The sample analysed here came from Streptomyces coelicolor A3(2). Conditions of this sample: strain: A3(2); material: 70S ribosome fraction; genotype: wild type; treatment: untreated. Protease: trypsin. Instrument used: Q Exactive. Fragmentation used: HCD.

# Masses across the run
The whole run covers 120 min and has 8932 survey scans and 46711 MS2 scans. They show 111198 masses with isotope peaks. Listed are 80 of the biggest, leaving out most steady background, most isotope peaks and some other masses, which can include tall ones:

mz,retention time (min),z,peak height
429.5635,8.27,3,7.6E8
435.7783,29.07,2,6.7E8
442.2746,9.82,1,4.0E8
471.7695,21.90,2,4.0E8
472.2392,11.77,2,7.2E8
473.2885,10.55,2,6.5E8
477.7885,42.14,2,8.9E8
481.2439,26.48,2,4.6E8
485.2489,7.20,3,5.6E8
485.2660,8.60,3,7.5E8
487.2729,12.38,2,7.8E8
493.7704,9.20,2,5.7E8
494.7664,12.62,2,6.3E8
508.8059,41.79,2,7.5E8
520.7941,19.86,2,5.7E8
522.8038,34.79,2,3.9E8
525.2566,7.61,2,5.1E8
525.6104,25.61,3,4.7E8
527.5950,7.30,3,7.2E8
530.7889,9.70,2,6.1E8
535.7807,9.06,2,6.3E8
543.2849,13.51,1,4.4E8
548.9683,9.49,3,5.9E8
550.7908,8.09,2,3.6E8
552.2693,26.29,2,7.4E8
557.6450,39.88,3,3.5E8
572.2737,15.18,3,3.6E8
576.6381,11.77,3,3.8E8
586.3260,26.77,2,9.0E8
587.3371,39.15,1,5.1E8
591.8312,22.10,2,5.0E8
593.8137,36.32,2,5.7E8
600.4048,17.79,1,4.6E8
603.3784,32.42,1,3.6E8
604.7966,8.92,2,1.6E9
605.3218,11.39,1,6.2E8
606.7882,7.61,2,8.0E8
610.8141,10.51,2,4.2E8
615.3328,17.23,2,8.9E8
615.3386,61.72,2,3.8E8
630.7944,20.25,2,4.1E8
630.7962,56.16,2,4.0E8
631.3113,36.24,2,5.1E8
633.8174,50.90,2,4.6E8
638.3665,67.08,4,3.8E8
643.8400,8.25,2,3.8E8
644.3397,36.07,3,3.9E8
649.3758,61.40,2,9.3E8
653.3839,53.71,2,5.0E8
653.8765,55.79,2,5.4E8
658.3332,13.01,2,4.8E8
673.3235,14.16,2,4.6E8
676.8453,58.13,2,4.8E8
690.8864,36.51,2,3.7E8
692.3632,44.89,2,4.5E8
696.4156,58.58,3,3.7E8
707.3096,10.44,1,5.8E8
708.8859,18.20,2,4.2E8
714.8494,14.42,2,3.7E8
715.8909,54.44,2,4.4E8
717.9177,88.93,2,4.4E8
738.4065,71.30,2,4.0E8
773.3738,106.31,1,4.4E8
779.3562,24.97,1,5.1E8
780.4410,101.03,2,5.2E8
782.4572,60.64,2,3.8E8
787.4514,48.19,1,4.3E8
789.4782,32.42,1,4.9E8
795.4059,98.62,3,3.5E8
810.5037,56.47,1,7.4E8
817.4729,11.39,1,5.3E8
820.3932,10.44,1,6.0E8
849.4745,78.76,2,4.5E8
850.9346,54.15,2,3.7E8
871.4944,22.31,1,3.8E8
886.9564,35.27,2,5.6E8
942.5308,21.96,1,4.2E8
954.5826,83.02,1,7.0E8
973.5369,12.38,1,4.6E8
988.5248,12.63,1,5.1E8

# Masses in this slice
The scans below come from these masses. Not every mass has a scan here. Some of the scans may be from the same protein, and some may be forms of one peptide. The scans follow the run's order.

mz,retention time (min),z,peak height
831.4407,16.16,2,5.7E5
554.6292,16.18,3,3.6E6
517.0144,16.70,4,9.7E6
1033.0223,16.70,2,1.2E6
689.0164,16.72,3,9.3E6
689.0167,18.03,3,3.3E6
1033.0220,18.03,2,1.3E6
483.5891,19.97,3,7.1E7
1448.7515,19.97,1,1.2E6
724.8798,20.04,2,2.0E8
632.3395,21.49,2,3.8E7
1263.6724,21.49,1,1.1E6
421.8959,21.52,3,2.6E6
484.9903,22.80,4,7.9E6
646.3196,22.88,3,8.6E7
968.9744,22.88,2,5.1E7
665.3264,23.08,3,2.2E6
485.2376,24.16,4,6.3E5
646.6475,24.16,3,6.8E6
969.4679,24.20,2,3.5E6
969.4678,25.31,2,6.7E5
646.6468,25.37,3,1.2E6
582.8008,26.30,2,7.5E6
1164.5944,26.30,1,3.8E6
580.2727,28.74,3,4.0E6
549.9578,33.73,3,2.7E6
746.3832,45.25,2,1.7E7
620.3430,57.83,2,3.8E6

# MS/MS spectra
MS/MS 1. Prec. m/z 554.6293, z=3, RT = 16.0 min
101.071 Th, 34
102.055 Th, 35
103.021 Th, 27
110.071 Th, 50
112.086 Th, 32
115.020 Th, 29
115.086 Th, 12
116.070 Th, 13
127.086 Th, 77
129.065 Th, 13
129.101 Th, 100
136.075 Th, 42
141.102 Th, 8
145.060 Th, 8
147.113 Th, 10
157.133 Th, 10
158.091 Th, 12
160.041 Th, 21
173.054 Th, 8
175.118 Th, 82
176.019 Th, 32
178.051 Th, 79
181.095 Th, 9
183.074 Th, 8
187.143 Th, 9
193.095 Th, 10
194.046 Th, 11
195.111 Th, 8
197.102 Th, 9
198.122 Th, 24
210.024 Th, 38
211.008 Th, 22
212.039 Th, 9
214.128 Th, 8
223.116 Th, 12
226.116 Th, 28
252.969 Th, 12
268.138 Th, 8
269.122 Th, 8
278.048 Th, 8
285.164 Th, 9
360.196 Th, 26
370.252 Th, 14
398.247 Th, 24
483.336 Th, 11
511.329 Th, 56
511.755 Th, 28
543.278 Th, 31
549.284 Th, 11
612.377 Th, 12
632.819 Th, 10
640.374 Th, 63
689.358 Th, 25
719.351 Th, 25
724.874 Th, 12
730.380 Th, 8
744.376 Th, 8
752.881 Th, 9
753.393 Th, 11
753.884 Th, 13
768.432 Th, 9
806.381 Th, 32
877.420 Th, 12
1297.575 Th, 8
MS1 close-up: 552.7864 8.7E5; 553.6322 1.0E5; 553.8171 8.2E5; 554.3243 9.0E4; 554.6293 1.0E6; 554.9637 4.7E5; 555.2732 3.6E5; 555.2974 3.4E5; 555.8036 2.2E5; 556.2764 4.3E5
Matches: {"[Carbamidomethyl]-RAILEQASGYRGQR": "good, 90%"}
From: Large ribosomal subunit protein bL20 (rplT, O88058)
Peak labels: 175.12 (y(1)); 640.37 (b(5)); 511.33 (b(4)); 136.08 (imm. Y); 102.06 (imm. E); 101.07 (imm. Q); 112.09 (imm. R-NH3); 806.38 (y(7)-NH3); 511.76 (y(9)²⁺); 360.20 (y(3)); 689.36 (y(12)²⁺); 719.35 (y(6)-NH3); 398.25 (b(3)); 370.25 (a(3)); 877.42 (y(8)-NH3); 612.38 (a(5)); 158.09 (y(1)-NH3); 724.87 (y(13)²⁺); 483.34 (a(4)); 632.82 (y(11)²⁺); 768.43 (b(6)); 285.16 (b(2)); 268.14 (b(2)-NH3); 744.38 (b(13)²⁺); 214.13 (b(1))

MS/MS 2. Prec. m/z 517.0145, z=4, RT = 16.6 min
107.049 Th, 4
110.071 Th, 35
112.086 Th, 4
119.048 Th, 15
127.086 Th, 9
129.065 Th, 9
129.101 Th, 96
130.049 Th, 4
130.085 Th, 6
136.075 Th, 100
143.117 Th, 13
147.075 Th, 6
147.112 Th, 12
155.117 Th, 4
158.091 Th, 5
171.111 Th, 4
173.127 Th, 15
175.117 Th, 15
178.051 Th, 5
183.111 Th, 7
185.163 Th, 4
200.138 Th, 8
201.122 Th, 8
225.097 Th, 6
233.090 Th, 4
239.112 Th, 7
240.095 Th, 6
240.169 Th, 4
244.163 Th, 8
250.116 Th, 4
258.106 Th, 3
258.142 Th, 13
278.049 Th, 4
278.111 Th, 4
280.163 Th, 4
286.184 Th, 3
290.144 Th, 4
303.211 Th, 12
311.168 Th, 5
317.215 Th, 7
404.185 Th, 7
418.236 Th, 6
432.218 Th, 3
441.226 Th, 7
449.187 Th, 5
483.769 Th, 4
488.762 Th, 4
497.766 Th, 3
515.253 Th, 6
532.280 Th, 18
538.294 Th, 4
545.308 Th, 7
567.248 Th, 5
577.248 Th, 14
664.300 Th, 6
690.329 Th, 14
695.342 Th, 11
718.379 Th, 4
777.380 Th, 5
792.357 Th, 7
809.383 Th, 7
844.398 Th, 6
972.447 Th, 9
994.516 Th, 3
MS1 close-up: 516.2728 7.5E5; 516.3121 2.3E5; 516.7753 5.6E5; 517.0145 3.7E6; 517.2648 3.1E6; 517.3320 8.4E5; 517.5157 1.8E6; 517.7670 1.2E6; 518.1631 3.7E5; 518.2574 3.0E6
Matches: {"AKEQVTHSLVYNYNDRK": "firm, 99%"}
From: Large ribosomal subunit protein bL20 (rplT, O88058)
Peak labels: 136.08 (imm. Y); 129.10 (y(1)-H2O); 110.07 (imm. H); 532.28 (y(4)); 173.13 (int. VT-CO); 258.14 (int. KE); 303.21 (y(2)); 147.11 (y(1)); 695.34 (y(5)); 972.45 (y(7)); 201.12 (int. VT); 200.14 (b(2)); 809.38 (y(6)); 441.23 (b(8)²⁺); 792.36 (y(6)-NH3); 239.11 (int. TH); 183.11 (b(2)-NH3); 130.09 (y(1)-NH3); 418.24 (y(3)); 515.25 (y(4)-NH3); 225.10 (int. HS); 240.10 (int. EQ-H2O); 777.38 (b(7)-NH3); 311.17 (b(3)-H2O); 488.76 (b(9)-H2O²⁺); 250.12 (int. YN-CO); 278.11 (int. YN); 112.09 (imm. R-NH3); 538.29 (b(5)-H2O); 286.18 (y(2)-NH3); 497.77 (b(9)²⁺); 258.11 (int. EQ); 432.22 (b(8)-H2O²⁺); 994.52 (b(9))

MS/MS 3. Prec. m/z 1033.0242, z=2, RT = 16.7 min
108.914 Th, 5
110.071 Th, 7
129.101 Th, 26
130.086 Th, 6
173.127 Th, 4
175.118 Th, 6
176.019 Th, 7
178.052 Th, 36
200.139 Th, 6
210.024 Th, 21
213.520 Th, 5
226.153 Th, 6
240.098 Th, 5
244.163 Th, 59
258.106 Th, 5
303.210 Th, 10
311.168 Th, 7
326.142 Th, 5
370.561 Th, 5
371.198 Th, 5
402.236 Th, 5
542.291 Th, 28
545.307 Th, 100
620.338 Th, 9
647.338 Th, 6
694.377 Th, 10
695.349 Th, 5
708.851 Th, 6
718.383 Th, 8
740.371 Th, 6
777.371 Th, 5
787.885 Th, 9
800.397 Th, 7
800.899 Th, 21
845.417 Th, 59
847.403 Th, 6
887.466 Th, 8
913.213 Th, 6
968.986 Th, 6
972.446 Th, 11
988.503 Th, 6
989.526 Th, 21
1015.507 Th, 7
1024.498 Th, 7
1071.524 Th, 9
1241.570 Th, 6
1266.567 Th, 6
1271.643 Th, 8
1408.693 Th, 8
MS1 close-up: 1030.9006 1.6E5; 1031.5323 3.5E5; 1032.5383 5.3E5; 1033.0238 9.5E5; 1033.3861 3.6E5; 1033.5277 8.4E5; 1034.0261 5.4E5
The same neutral mass as scan 2, at another charge and at about the same time. Shared peaks include that scan's b(2), y(2), y(5) and y(7).
Matches: {"AKEQVTHSLVYNYNDRK": "good, 90%"}
From: Large ribosomal subunit protein bL20 (rplT, O88058)
Peak labels: 129.10 (y(1)-H2O); 972.45 (y(7)); 303.21 (y(2)); 1071.52 (y(8)); 1408.69 (y(11)); 1271.64 (y(10)); 311.17 (b(3)-H2O); 110.07 (imm. H); 1024.50 (p-NH3²⁺); 988.50 (y(16)-H2O²⁺); 130.09 (y(1)-NH3); 200.14 (b(2)); 695.35 (y(5))

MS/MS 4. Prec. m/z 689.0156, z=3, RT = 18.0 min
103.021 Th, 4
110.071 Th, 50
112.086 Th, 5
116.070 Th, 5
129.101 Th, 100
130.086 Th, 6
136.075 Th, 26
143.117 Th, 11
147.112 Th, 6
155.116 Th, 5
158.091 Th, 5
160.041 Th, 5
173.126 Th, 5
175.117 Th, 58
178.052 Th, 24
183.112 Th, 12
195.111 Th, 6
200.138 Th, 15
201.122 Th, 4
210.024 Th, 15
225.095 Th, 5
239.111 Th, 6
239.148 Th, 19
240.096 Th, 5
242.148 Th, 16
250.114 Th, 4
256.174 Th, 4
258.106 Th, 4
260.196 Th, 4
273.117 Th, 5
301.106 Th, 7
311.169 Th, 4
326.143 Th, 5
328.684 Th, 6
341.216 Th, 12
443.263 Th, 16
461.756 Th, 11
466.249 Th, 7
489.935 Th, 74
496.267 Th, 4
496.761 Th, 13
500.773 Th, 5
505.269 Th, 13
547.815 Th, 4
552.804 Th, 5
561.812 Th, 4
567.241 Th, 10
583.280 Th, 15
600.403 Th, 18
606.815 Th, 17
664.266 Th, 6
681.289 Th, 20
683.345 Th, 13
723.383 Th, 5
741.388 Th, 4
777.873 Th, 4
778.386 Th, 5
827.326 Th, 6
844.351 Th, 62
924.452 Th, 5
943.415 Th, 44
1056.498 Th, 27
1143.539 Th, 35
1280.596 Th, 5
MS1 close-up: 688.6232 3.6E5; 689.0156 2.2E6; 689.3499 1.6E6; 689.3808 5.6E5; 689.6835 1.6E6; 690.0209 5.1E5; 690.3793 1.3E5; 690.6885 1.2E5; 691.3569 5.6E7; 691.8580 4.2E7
Matches: {"KAKEQVTHSLVYNYNDR": "firm, 99%"}
From: Large ribosomal subunit protein bL20 (rplT, O88058)
Peak labels: 844.35 (y(6)); 175.12 (y(1)); 110.07 (imm. H); 943.42 (y(7)); 1143.54 (y(9)); 1056.50 (y(8)); 136.08 (imm. Y); 681.29 (y(5)); 200.14 (b(2)); 505.27 (b(9)²⁺); 496.76 (b(9)-NH3²⁺); 683.35 (p-NH3³⁺); 183.11 (b(2)-NH3); 461.76 (b(8)²⁺); 567.24 (y(4)); 239.11 (int. TH); 827.33 (y(6)-NH3); 664.27 (y(5)-NH3); 158.09 (y(1)-NH3); 112.09 (imm. R-NH3); 326.14 (int. THS); 225.10 (int. HS); 1280.60 (y(10)); 173.13 (int. VT-CO); 552.80 (b(10)-H2O²⁺); 924.45 (y(15)-H2O²⁺); 273.12 (y(2)-NH3); 240.10 (int. EQ-H2O); 561.81 (b(10)²⁺); 496.27 (b(9)-H2O²⁺); 201.12 (int. VT); 741.39 (b(13)-NH3²⁺); 258.11 (int. EQ)

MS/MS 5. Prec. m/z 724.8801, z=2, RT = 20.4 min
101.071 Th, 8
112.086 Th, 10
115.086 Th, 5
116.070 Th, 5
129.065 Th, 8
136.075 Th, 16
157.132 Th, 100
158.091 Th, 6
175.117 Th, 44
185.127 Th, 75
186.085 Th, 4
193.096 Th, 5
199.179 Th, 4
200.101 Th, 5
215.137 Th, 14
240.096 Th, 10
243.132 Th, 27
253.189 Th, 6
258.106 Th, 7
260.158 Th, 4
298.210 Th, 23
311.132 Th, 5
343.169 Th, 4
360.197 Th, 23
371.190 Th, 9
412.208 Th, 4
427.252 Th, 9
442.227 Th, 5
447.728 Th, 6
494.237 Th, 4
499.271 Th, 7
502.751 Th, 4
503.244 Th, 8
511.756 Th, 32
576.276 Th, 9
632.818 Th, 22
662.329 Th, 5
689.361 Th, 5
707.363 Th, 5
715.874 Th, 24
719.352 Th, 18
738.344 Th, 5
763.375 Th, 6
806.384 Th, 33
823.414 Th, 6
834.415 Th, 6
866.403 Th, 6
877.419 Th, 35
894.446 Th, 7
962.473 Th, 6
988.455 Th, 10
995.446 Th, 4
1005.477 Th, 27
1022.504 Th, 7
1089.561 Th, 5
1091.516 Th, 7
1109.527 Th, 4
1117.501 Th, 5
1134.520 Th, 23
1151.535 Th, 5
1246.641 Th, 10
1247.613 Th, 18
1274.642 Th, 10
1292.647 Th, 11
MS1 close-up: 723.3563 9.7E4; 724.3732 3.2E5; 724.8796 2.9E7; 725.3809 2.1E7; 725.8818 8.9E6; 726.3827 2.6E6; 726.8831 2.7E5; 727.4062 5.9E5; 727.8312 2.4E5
Compared with scan 1, the neutral mass is about 213.12 Da lighter. Recurring here: that scan's y(1), y(3), y(9)²⁺, y(11)²⁺ and y(12)²⁺. Shifted by that mass: scan 1's b(3) to 185.13 (b(2) here), b(4) to 298.21 (b(3) here), b(5) to 427.25 (b(4) here).
Matches: {"AILEQASGYRGQR": "firm, 99%"}
From: Large ribosomal subunit protein bL20 (rplT, O88058)
Peak labels: 157.13 (a(2)); 185.13 (b(2)); 175.12 (y(1)); 877.42 (y(8)-NH3); 806.38 (y(7)-NH3); 511.76 (y(9)²⁺); 243.13 (int. LE); 1005.48 (y(9)-NH3); 715.87 (p-H2O²⁺); 1134.52 (y(10)-NH3); 360.20 (y(3)); 298.21 (b(3)); 632.82 (y(11)²⁺); 719.35 (y(6)-NH3); 1247.61 (y(11)-NH3); 136.08 (imm. Y); 215.14 (int. LE-CO); 112.09 (imm. R-NH3); 240.10 (int. EQ-H2O); 1274.64 (b(12)); 1246.64 (a(12)); 371.19 (int. LEQ); 427.25 (b(4)); 576.28 (y(10)²⁺); 101.07 (imm. Q); 503.24 (y(9)-NH3²⁺); 1022.50 (y(9)); 258.11 (int. EQ); 499.27 (y(4)-NH3); 894.45 (y(8)); 158.09 (y(1)-NH3); 447.73 (y(8)²⁺); 823.41 (y(7)); 689.36 (y(12)²⁺); 200.10 (int. QA); 442.23 (int. LEQA); 1089.56 (b(10)); 662.33 (y(5)-NH3); 186.09 (int. GQ); 343.17 (y(3)-NH3); 502.75 (y(9)-H2O²⁺); 412.21 (y(7)²⁺)

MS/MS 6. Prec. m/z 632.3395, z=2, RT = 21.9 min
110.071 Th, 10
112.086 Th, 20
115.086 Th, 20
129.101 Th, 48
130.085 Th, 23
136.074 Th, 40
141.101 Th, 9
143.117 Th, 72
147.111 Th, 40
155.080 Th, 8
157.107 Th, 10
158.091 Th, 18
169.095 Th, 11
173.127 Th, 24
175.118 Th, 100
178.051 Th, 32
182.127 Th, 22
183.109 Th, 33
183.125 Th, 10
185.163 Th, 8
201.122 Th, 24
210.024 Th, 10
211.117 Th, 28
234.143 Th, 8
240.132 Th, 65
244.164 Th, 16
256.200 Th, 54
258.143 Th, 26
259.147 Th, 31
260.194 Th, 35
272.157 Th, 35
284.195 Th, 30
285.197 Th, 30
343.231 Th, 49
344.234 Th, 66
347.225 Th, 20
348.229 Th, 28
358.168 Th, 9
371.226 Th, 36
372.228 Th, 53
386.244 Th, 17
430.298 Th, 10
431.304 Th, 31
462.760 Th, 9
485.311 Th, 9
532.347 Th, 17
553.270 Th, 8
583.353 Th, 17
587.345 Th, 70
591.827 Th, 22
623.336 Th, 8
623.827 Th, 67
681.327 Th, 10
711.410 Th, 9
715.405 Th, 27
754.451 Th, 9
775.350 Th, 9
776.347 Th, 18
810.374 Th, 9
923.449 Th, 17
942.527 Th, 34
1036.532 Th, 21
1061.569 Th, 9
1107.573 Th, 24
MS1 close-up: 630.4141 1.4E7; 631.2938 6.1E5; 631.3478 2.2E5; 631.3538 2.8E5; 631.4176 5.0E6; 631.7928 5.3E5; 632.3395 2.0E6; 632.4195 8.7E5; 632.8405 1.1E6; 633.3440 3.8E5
Matches: {"RAILEQASGYR": "firm, 99%"}
From: Large ribosomal subunit protein bL20 (rplT, O88058)
Peak labels: 175.12 (y(1)); 623.83 (p-NH3²⁺); 136.07 (imm. Y); 211.12 (b(2)-NH3); 1107.57 (y(10)); 1036.53 (y(9)); 112.09 (imm. R-NH3); 158.09 (y(1)-NH3); 923.45 (y(8)); 583.35 (b(5)); 681.33 (y(6)); 157.11 (y(1)-H2O); 711.41 (b(6)); 810.37 (y(7)); 553.27 (y(5)); 623.34 (p-H2O²⁺)

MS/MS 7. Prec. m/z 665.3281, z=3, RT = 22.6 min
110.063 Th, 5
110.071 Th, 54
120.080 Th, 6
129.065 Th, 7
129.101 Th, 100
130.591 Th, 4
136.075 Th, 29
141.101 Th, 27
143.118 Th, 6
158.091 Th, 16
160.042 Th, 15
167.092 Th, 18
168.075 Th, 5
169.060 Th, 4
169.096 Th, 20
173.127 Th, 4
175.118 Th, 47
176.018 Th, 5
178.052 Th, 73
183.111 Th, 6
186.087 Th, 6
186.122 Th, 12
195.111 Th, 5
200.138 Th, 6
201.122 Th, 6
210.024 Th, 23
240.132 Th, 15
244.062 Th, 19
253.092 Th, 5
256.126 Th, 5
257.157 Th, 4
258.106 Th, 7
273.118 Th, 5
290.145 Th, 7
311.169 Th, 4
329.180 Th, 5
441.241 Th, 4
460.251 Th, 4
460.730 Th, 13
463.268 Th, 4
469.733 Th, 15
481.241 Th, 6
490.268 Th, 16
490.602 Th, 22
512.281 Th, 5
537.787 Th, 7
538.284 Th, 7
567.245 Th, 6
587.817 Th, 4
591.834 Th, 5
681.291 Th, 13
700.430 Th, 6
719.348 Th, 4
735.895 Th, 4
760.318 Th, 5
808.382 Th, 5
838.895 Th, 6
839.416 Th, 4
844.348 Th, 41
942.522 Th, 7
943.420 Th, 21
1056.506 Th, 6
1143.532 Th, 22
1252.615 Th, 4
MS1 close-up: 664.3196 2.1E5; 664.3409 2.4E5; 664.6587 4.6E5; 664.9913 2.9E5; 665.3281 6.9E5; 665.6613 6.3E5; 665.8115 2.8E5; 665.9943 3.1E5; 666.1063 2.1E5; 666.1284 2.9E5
Compared with scan 4, the neutral mass is about 71.06 Da lighter. The peaks in common include that scan's y(1), y(4), y(5), y(6), y(7), y(8) and y(9). Shifted by that mass, divided by the ion's charge: scan 4's b(9)²⁺ to 469.73 (b(8)²⁺ here).
Matches: {"AKEQVTH[Carbamidomethyl]SLVYNYNDR": "fair, 65%"}
From: Large ribosomal subunit protein bL20 (rplT, O88058), if the peptide is right
Peak labels: 110.07 (imm. H); 175.12 (y(1)); 844.35 (y(6)); 136.08 (imm. Y); 1143.53 (y(9)); 943.42 (y(7)); 158.09 (y(1)-NH3); 469.73 (b(8)²⁺); 681.29 (y(5)); 460.73 (b(8)-H2O²⁺); 290.15 (y(2)); 200.14 (b(2)); 1056.51 (y(8)); 183.11 (b(2)-NH3); 567.25 (y(4)); 273.12 (y(2)-NH3); 329.18 (b(3)); 311.17 (b(3)-H2O)

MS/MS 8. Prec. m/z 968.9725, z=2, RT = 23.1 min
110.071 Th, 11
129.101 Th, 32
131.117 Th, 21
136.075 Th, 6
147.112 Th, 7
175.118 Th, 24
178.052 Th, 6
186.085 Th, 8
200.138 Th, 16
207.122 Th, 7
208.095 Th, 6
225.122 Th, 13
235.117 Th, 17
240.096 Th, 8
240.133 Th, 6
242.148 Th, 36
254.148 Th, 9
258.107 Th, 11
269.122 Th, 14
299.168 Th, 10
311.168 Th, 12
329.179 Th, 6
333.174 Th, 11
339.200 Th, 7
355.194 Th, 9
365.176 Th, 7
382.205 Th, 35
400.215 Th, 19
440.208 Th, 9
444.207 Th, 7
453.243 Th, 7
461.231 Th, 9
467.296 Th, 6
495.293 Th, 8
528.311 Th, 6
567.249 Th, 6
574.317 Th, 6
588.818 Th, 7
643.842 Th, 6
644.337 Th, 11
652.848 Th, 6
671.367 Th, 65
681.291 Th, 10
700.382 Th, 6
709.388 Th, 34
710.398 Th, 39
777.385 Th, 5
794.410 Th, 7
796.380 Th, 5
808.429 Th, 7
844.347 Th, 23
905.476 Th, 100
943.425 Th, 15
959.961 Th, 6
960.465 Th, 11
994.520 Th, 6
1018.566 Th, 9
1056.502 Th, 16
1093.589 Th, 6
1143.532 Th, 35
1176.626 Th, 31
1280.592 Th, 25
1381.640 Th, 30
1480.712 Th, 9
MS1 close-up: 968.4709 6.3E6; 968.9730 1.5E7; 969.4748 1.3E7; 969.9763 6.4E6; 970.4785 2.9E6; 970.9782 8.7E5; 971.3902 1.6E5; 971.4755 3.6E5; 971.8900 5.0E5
Compared with scan 4, the neutral mass is about 128.09 Da lighter. Shared peaks include that scan's y(1), y(4), y(5), y(6), y(7), y(8), y(9) and y(10).
Matches: {"AKEQVTHSLVYNYNDR": "firm, 99%"}
From: Large ribosomal subunit protein bL20 (rplT, O88058)
Peak labels: 1143.53 (y(9)); 1381.64 (y(11)); 1280.59 (y(10)); 175.12 (y(1)); 844.35 (y(6)); 1056.50 (y(8)); 200.14 (b(2)); 943.43 (y(7)); 311.17 (b(3)-H2O); 960.47 (p-NH3²⁺); 110.07 (imm. H); 681.29 (y(5)); 1480.71 (y(12)); 440.21 (b(4)-NH3); 794.41 (b(7)); 959.96 (p-H2O²⁺); 329.18 (b(3)); 1093.59 (b(10)); 136.08 (imm. Y); 567.25 (y(4)); 994.52 (b(9)); 777.39 (b(7)-NH3); 796.38 (y(13)-NH3²⁺)

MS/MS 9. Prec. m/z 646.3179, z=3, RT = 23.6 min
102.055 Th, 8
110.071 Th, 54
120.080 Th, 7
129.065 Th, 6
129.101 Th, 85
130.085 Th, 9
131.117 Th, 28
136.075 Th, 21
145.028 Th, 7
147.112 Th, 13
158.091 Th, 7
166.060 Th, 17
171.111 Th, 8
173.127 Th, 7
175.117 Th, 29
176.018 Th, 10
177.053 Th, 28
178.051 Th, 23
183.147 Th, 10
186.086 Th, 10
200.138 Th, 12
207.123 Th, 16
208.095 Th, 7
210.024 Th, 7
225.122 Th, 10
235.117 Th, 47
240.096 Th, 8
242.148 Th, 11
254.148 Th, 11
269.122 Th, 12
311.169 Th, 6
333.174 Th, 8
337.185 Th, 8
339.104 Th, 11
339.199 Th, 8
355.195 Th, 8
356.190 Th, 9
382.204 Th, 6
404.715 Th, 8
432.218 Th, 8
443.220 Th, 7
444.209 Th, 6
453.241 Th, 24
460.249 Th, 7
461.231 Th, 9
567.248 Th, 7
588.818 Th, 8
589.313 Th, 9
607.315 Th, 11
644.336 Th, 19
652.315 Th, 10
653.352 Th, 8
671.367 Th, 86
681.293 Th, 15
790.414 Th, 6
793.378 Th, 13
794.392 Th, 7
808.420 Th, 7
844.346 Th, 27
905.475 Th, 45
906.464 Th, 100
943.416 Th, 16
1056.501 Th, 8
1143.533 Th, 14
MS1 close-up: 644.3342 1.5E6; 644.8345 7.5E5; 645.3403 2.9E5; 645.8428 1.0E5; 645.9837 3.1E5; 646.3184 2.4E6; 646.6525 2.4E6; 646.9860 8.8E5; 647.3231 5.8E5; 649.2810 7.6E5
Same neutral mass as scan 8, at another charge and at about the same time. Recurring here: scan 8's b(2), y(1), y(4), y(5), y(6), y(7), y(8) and y(9).
Matches: {"AKEQVTHSLVYNYNDR": "firm, 99%"}
From: Large ribosomal subunit protein bL20 (rplT, O88058)
Peak labels: 110.07 (imm. H); 175.12 (y(1)); 844.35 (y(6)); 136.08 (imm. Y); 943.42 (y(7)); 681.29 (y(5)); 1143.53 (y(9)); 200.14 (b(2)); 1056.50 (y(8)); 432.22 (b(8)-H2O²⁺); 102.06 (imm. E); 158.09 (y(1)-NH3); 567.25 (y(4)); 311.17 (b(3)-H2O)

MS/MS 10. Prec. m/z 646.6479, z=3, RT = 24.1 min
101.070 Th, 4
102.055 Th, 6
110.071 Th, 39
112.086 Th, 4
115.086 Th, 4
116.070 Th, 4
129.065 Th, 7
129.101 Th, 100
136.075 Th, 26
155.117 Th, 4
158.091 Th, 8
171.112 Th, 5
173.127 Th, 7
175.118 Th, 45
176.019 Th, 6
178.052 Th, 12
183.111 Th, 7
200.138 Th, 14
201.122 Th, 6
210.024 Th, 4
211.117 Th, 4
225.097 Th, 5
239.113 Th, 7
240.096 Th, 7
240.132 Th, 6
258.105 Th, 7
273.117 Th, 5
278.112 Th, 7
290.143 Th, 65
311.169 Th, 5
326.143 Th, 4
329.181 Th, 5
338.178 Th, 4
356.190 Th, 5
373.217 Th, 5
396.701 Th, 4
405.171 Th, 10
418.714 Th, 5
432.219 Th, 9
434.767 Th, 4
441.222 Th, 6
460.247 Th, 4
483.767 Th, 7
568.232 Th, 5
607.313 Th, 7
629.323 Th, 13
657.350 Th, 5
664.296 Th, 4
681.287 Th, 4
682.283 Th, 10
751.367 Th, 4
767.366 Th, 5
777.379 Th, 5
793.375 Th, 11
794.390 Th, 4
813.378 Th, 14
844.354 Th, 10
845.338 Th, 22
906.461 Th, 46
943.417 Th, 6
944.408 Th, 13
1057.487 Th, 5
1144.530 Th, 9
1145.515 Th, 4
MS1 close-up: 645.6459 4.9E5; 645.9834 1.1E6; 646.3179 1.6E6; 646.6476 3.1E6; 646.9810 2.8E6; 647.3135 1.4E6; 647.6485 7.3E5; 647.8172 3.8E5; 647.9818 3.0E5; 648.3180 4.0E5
Relative to scan 9, the neutral mass is about 0.99 Da heavier. Shared peaks include scan 9's b(2) and y(1). Shifted by that mass: scan 9's y(4) to 568.23, y(5) to 682.28, y(6) to 845.34, y(7) to 944.41, y(8) to 1057.49.
Matches: {"AKEQVTHSLVYNYN[Deamidated]DR": "firm, 99%"}
From: Large ribosomal subunit protein bL20 (rplT, O88058)
Peak labels: 290.14 (y(2)); 175.12 (y(1)); 110.07 (imm. H); 136.08 (imm. Y); 845.34 (y(6)); 200.14 (b(2)); 944.41 (y(7)); 682.28 (y(5)); 405.17 (y(3)); 432.22 (b(8)-H2O²⁺); 1144.53 (y(9)); 158.09 (y(1)-NH3); 239.11 (int. TH); 258.11 (int. EQ); 183.11 (b(2)-NH3); 173.13 (int. VT-CO); 240.10 (int. EQ-H2O); 278.11 (int. YN); 441.22 (b(8)²⁺); 102.06 (imm. E); 201.12 (int. VT); 1057.49 (y(8)); 568.23 (y(4)); 273.12 (y(2)-NH3); 311.17 (b(3)-H2O); 657.35 (b(6)); 777.38 (b(7)-NH3); 225.10 (int. HS); 329.18 (b(3)); 211.12 (int. TH-CO); 338.18 (int. VTH); 112.09 (imm. R-NH3); 101.07 (imm. Q); 326.14 (int. THS)

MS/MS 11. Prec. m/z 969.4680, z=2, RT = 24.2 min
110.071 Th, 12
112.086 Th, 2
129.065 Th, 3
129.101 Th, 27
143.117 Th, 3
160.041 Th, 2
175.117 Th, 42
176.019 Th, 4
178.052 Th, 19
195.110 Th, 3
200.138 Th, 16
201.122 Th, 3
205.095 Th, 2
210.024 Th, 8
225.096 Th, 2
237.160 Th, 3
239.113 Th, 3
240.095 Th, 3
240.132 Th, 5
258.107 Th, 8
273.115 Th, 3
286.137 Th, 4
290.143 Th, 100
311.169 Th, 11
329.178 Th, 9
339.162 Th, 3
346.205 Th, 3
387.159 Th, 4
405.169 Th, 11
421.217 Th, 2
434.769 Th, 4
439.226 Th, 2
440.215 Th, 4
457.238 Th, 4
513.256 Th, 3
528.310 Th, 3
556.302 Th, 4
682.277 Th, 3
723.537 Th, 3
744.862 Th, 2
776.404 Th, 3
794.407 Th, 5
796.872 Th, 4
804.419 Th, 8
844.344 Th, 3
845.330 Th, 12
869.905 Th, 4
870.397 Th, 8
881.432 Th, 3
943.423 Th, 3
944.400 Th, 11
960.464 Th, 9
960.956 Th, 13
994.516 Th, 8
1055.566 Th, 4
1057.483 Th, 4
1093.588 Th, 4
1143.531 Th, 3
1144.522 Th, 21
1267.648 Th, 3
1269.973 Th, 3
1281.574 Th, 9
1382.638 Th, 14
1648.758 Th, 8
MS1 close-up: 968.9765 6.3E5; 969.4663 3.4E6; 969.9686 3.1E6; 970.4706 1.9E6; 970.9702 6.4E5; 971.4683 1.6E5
The same neutral mass as scan 10, in a different charge state and at about the same time. The peaks in common include that scan's y(1), y(2), y(3), y(5), y(6), y(7), y(8) and y(9).
Matches: {"AKEQVTHSLVYNYN[Deamidated]DR": "firm, 99%"}
From: Large ribosomal subunit protein bL20 (rplT, O88058)
Peak labels: 290.14 (y(2)); 175.12 (y(1)); 1144.52 (y(9)); 200.14 (b(2)); 1382.64 (y(11)); 960.96 (p-NH3²⁺); 110.07 (imm. H); 845.33 (y(6)); 311.17 (b(3)-H2O); 405.17 (y(3)); 944.40 (y(7)); 960.46 (p-H2O²⁺); 1281.57 (y(10)); 329.18 (b(3)); 258.11 (int. EQ); 994.52 (b(9)); 794.41 (b(7)); 1057.48 (y(8)); 457.24 (b(4)); 869.91 (y(14)²⁺); 1093.59 (b(10)); 556.30 (b(5)); 796.87 (y(13)-NH3²⁺); 387.16 (y(3)-H2O); 440.22 (b(4)-NH3); 776.40 (b(7)-H2O); 240.10 (int. EQ-H2O); 239.11 (int. TH); 528.31 (a(5)); 201.12 (int. VT); 273.12 (y(2)-NH3); 881.43 (b(8)); 682.28 (y(5)); 439.23 (b(4)-H2O); 225.10 (int. HS); 112.09 (imm. R-NH3)

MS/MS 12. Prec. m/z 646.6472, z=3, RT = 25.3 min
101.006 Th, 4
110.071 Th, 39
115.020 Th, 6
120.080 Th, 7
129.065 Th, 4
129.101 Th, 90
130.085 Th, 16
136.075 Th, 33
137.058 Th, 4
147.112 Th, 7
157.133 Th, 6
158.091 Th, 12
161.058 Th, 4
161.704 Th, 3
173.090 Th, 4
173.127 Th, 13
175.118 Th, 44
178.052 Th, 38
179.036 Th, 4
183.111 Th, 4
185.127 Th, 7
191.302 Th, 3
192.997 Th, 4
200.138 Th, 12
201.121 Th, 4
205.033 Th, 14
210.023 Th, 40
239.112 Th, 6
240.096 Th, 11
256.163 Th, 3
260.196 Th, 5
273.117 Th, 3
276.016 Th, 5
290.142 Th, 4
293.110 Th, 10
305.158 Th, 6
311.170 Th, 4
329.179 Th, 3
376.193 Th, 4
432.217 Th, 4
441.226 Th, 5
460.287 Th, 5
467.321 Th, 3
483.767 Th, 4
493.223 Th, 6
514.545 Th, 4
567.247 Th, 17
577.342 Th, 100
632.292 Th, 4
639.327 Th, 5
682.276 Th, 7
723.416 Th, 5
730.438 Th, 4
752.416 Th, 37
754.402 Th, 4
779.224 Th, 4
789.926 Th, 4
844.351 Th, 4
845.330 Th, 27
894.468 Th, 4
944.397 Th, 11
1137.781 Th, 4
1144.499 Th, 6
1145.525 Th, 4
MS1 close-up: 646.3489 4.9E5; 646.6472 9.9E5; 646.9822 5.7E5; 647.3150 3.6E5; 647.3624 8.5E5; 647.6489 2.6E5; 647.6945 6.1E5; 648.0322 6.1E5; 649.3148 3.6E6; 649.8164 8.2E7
The same neutral mass as scan 11, in a different charge state. A modification may sit on another residue here, which would move the fragments between the two sites. Shared peaks include that scan's b(2), b(3), y(1), y(2), y(5), y(6), y(7) and y(9).
Matches: {"AKEQVTHSLVYN[Deamidated]YNDR": "firm, 98%"}
From: Large ribosomal subunit protein bL20 (rplT, O88058)
Peak labels: 175.12 (y(1)); 110.07 (imm. H); 136.08 (imm. Y); 845.33 (y(6)); 567.25 (y(4)); 158.09 (y(1)-NH3); 200.14 (b(2)); 944.40 (y(7)); 682.28 (y(5)); 1144.50 (y(9)); 441.23 (b(8)²⁺); 183.11 (b(2)-NH3); 290.14 (y(2)); 432.22 (b(8)-H2O²⁺); 311.17 (b(3)-H2O); 632.29 (y(10)-H2O²⁺); 273.12 (y(2)-NH3); 329.18 (b(3))

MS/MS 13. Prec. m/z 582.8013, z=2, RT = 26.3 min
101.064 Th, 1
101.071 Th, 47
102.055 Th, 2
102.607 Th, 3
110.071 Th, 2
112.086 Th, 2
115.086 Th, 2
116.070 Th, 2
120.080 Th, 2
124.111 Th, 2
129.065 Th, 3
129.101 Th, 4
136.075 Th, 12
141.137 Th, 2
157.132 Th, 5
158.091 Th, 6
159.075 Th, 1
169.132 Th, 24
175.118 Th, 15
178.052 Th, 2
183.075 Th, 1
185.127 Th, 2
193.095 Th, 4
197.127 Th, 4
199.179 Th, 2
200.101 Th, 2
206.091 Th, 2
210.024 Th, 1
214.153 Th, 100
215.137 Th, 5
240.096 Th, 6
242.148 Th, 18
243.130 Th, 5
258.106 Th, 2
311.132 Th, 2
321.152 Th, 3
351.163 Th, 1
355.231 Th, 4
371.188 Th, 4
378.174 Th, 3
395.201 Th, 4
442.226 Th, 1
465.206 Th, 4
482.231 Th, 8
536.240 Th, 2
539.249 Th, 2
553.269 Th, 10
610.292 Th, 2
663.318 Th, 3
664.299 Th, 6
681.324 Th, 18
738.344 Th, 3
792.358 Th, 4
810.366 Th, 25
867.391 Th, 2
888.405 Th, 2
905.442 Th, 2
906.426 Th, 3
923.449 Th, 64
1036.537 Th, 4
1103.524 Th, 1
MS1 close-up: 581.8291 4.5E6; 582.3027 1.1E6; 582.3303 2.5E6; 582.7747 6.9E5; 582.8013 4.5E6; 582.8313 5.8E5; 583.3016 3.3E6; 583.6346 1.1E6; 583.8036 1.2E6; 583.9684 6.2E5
Compared with scan 6, this peptide measures about 99.08 Da lighter. Recurring here: scan 6's y(1), y(5), y(6), y(7), y(8) and y(9).
Matches: {"[Carbamidomethyl]-AILEQASGYR": "good, 85%"}
From: Large ribosomal subunit protein bL20 (rplT, O88058)
Peak labels: 214.15 (a(2)); 923.45 (y(8)); 101.07 (a(1)); 810.37 (y(7)); 242.15 (b(2)); 681.32 (y(6)); 175.12 (y(1)); 136.08 (imm. Y); 553.27 (y(5)); 482.23 (y(4)); 664.30 (y(6)-NH3); 240.10 (int. EQ-H2O); 158.09 (y(1)-NH3); 215.14 (int. LE-CO); 243.13 (int. LE); 371.19 (int. LEQ); 792.36 (y(7)-H2O); 1036.54 (y(9)); 395.20 (y(3)); 465.21 (y(4)-NH3); 355.23 (b(3)); 321.15 (y(2)-NH3); 663.32 (y(6)-H2O); 906.43 (y(8)-NH3); 129.07 (b(1)); 378.17 (y(3)-NH3); 905.44 (y(8)-H2O); 258.11 (int. EQ); 102.06 (imm. E); 112.09 (imm. R-NH3); 536.24 (y(5)-NH3); 200.10 (int. QA); 442.23 (int. LEQA); 159.08 (int. AS)

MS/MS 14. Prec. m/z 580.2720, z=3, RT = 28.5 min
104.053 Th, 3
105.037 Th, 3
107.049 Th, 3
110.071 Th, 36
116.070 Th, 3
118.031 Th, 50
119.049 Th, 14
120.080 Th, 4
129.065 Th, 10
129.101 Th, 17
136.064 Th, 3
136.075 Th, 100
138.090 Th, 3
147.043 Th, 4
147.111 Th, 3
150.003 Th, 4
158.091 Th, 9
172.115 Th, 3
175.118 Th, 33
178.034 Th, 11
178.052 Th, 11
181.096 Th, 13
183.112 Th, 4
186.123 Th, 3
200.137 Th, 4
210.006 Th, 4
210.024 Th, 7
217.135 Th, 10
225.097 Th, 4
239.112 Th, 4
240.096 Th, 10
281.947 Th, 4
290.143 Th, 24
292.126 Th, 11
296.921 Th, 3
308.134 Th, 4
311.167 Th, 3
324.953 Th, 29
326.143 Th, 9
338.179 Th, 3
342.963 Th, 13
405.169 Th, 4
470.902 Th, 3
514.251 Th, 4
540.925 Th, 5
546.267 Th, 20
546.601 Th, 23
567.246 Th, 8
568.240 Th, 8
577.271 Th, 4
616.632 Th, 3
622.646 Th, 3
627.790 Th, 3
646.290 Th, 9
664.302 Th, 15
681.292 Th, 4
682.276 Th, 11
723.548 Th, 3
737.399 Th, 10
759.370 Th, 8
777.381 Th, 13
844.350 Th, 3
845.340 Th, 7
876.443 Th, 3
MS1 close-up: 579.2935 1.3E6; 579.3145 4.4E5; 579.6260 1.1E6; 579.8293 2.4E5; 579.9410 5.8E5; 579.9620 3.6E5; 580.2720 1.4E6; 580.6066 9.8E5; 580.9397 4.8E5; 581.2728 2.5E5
Compared with scan 12, this peptide measures about 199.13 Da lighter. Recurring here: scan 12's y(1), y(2), y(5) and y(6).
Matches: {"EQVTHSLVYNYN[Deamidated]DR": "good, 85%"}
From: Large ribosomal subunit protein bL20 (rplT, O88058)
Peak labels: 136.08 (imm. Y); 110.07 (imm. H); 175.12 (y(1)); 290.14 (y(2)); 664.30 (b(6)-H2O); 777.38 (b(7)-H2O); 682.28 (y(5)); 240.10 (b(2)-H2O); 158.09 (y(1)-NH3); 326.14 (int. THS); 568.24 (y(4)); 845.34 (y(6)); 405.17 (y(3)); 225.10 (int. HS); 239.11 (int. TH); 577.27 (b(5)-H2O); 308.13 (int. THS-H2O); 876.44 (b(8)-H2O); 338.18 (int. VTH)

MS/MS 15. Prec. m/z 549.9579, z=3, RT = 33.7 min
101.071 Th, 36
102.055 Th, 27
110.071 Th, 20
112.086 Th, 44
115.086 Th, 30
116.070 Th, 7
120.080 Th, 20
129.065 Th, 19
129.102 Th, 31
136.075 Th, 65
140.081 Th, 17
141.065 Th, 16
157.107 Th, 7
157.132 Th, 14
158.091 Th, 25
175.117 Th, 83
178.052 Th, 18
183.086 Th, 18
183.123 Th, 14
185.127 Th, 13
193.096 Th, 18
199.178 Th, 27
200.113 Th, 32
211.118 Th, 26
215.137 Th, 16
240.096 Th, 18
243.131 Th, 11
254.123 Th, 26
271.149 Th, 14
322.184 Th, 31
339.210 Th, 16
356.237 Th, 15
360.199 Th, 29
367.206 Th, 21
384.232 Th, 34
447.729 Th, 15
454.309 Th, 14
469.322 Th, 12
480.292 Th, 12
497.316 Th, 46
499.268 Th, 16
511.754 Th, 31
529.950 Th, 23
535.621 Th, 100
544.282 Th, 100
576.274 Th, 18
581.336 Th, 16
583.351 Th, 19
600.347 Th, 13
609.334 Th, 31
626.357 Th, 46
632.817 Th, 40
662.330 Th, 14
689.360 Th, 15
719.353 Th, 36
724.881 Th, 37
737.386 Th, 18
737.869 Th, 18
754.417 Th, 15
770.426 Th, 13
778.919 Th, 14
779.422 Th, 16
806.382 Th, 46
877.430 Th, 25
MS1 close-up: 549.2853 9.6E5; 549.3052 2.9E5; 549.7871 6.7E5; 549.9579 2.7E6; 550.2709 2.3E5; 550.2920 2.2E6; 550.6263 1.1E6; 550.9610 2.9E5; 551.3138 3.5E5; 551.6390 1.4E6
Relative to scan 1, the neutral mass is about 14.01 Da lighter. Recurring here: that scan's y(1), y(3), y(9)²⁺, y(11)²⁺, y(12)²⁺ and y(13)²⁺. Shifted by that mass: scan 1's b(1) to 200.11, b(2) to 271.15, b(3) to 384.23, b(4) to 497.32, b(5) to 626.36.
Matches: {"[Carbamyl]-RAILEQASGYRGQR": "good, 90%"}
From: Large ribosomal subunit protein bL20 (rplT, O88058)
Peak labels: 544.28 (p-NH3³⁺); 175.12 (y(1)); 136.08 (imm. Y); 497.32 (b(4)); 806.38 (y(7)-NH3); 626.36 (b(5)); 112.09 (imm. R-NH3); 632.82 (y(11)²⁺); 724.88 (y(13)²⁺); 719.35 (y(6)-NH3); 101.07 (imm. Q); 384.23 (b(3)); 200.11 (b(1)); 511.75 (y(9)²⁺); 609.33 (b(5)-NH3); 360.20 (y(3)); 102.06 (imm. E); 254.12 (b(2)-NH3); 877.43 (y(8)-NH3); 158.09 (y(1)-NH3); 367.21 (b(3)-NH3); 576.27 (y(10)²⁺); 737.39 (b(13)²⁺); 499.27 (y(4)-NH3); 215.14 (int. LE-CO); 447.73 (y(8)²⁺); 356.24 (a(3)); 754.42 (b(6)); 689.36 (y(12)²⁺); 271.15 (b(2)); 662.33 (y(5)-NH3); 157.13 (int. AI-CO); 185.13 (int. AI); 469.32 (a(4)); 480.29 (b(4)-NH3); 243.13 (int. LE); 157.11 (y(1)-H2O)

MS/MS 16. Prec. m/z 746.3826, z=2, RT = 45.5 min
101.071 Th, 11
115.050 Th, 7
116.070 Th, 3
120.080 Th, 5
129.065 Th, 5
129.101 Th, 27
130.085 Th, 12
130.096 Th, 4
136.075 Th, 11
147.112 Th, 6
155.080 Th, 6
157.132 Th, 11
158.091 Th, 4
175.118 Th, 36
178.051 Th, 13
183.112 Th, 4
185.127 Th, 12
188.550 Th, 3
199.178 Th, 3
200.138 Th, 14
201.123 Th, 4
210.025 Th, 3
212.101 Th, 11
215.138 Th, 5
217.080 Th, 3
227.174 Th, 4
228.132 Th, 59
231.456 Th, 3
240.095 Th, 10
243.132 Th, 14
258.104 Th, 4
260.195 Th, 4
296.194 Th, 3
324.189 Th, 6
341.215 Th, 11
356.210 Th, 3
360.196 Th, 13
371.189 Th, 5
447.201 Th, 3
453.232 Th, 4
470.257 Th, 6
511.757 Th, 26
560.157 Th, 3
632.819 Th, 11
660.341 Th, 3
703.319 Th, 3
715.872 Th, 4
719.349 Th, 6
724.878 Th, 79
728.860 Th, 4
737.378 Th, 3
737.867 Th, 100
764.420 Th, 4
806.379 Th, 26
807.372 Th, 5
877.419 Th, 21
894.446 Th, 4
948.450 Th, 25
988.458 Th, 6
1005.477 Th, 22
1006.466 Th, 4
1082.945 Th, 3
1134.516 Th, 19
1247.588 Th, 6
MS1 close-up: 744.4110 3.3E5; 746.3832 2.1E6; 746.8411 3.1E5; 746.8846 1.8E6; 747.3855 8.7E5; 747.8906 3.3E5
Relative to scan 5, this peptide measures about 43.01 Da heavier. The peaks in common include that scan's y(1), y(3), y(8), y(9)²⁺ and y(11)²⁺. Moved by the same mass: that scan's b(2) to 228.13, b(3) to 341.22, b(4) to 470.26.
Matches: {"[Carbamyl]-AILEQASGYRGQR": "good, 85%"}
From: Large ribosomal subunit protein bL20 (rplT, O88058)
Peak labels: 737.87 (p-NH3²⁺); 228.13 (b(2)); 175.12 (y(1)); 511.76 (y(9)²⁺); 806.38 (y(7)-NH3); 1005.48 (y(9)-NH3); 877.42 (y(8)-NH3); 1134.52 (y(10)-NH3); 243.13 (int. LE); 200.14 (a(2)); 360.20 (y(3)); 341.22 (b(3)); 136.08 (imm. Y); 101.07 (imm. Q); 632.82 (y(11)²⁺); 240.10 (int. EQ-H2O); 115.05 (b(1)); 470.26 (b(4)); 719.35 (y(6)-NH3); 215.14 (int. LE-CO); 371.19 (int. LEQ); 894.45 (y(8)); 227.17 (int. IL); 258.10 (int. EQ); 158.09 (y(1)-NH3); 199.18 (int. IL-CO); 737.38 (p-H2O²⁺)

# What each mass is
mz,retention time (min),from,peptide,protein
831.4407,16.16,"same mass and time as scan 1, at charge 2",[Carbamidomethyl]-RAILEQASGYRGQR,rplT
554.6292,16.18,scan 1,[Carbamidomethyl]-RAILEQASGYRGQR,rplT
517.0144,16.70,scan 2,AKEQVTHSLVYNYNDRK,rplT
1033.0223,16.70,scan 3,AKEQVTHSLVYNYNDRK,rplT
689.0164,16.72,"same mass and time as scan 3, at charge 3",AKEQVTHSLVYNYNDRK,rplT
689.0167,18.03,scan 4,KAKEQVTHSLVYNYNDR,rplT
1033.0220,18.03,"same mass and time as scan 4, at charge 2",KAKEQVTHSLVYNYNDR,rplT
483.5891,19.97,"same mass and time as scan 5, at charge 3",AILEQASGYRGQR,rplT
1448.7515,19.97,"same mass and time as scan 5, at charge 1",AILEQASGYRGQR,rplT
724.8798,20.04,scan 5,AILEQASGYRGQR,rplT
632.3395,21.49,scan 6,RAILEQASGYR,rplT
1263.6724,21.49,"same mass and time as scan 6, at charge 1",RAILEQASGYR,rplT
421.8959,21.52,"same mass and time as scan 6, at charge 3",RAILEQASGYR,rplT
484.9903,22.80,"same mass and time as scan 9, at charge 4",AKEQVTHSLVYNYNDR,rplT
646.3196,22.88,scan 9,AKEQVTHSLVYNYNDR,rplT
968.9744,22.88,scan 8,AKEQVTHSLVYNYNDR,rplT
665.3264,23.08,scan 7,AKEQVTH[Carbamidomethyl]SLVYNYNDR (uncertain),"rplT, if the peptide is right"
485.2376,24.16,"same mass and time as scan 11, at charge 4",AKEQVTHSLVYNYN[Deamidated]DR,rplT
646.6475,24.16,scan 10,AKEQVTHSLVYNYN[Deamidated]DR,rplT
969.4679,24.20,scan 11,AKEQVTHSLVYNYN[Deamidated]DR,rplT
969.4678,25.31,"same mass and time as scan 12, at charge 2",AKEQVTHSLVYN[Deamidated]YNDR,rplT
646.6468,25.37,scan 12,AKEQVTHSLVYN[Deamidated]YNDR,rplT
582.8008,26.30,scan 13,[Carbamidomethyl]-AILEQASGYR,rplT
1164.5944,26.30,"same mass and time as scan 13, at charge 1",[Carbamidomethyl]-AILEQASGYR,rplT
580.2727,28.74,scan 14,EQVTHSLVYNYN[Deamidated]DR,rplT
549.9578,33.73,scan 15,[Carbamyl]-RAILEQASGYRGQR,rplT
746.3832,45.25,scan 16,[Carbamyl]-AILEQASGYRGQR,rplT
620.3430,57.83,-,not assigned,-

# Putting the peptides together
- Scans 1, 2, 3, 4, 5, 6, 8, 9, 10, 11, 12, 13, 14, 15 and 16: 8 peptides of Large ribosomal subunit protein bL20 (rplT, O88058). These scans cover residues 15-28 and 34-51 of its 127 residues. Scan 7 may belong here too.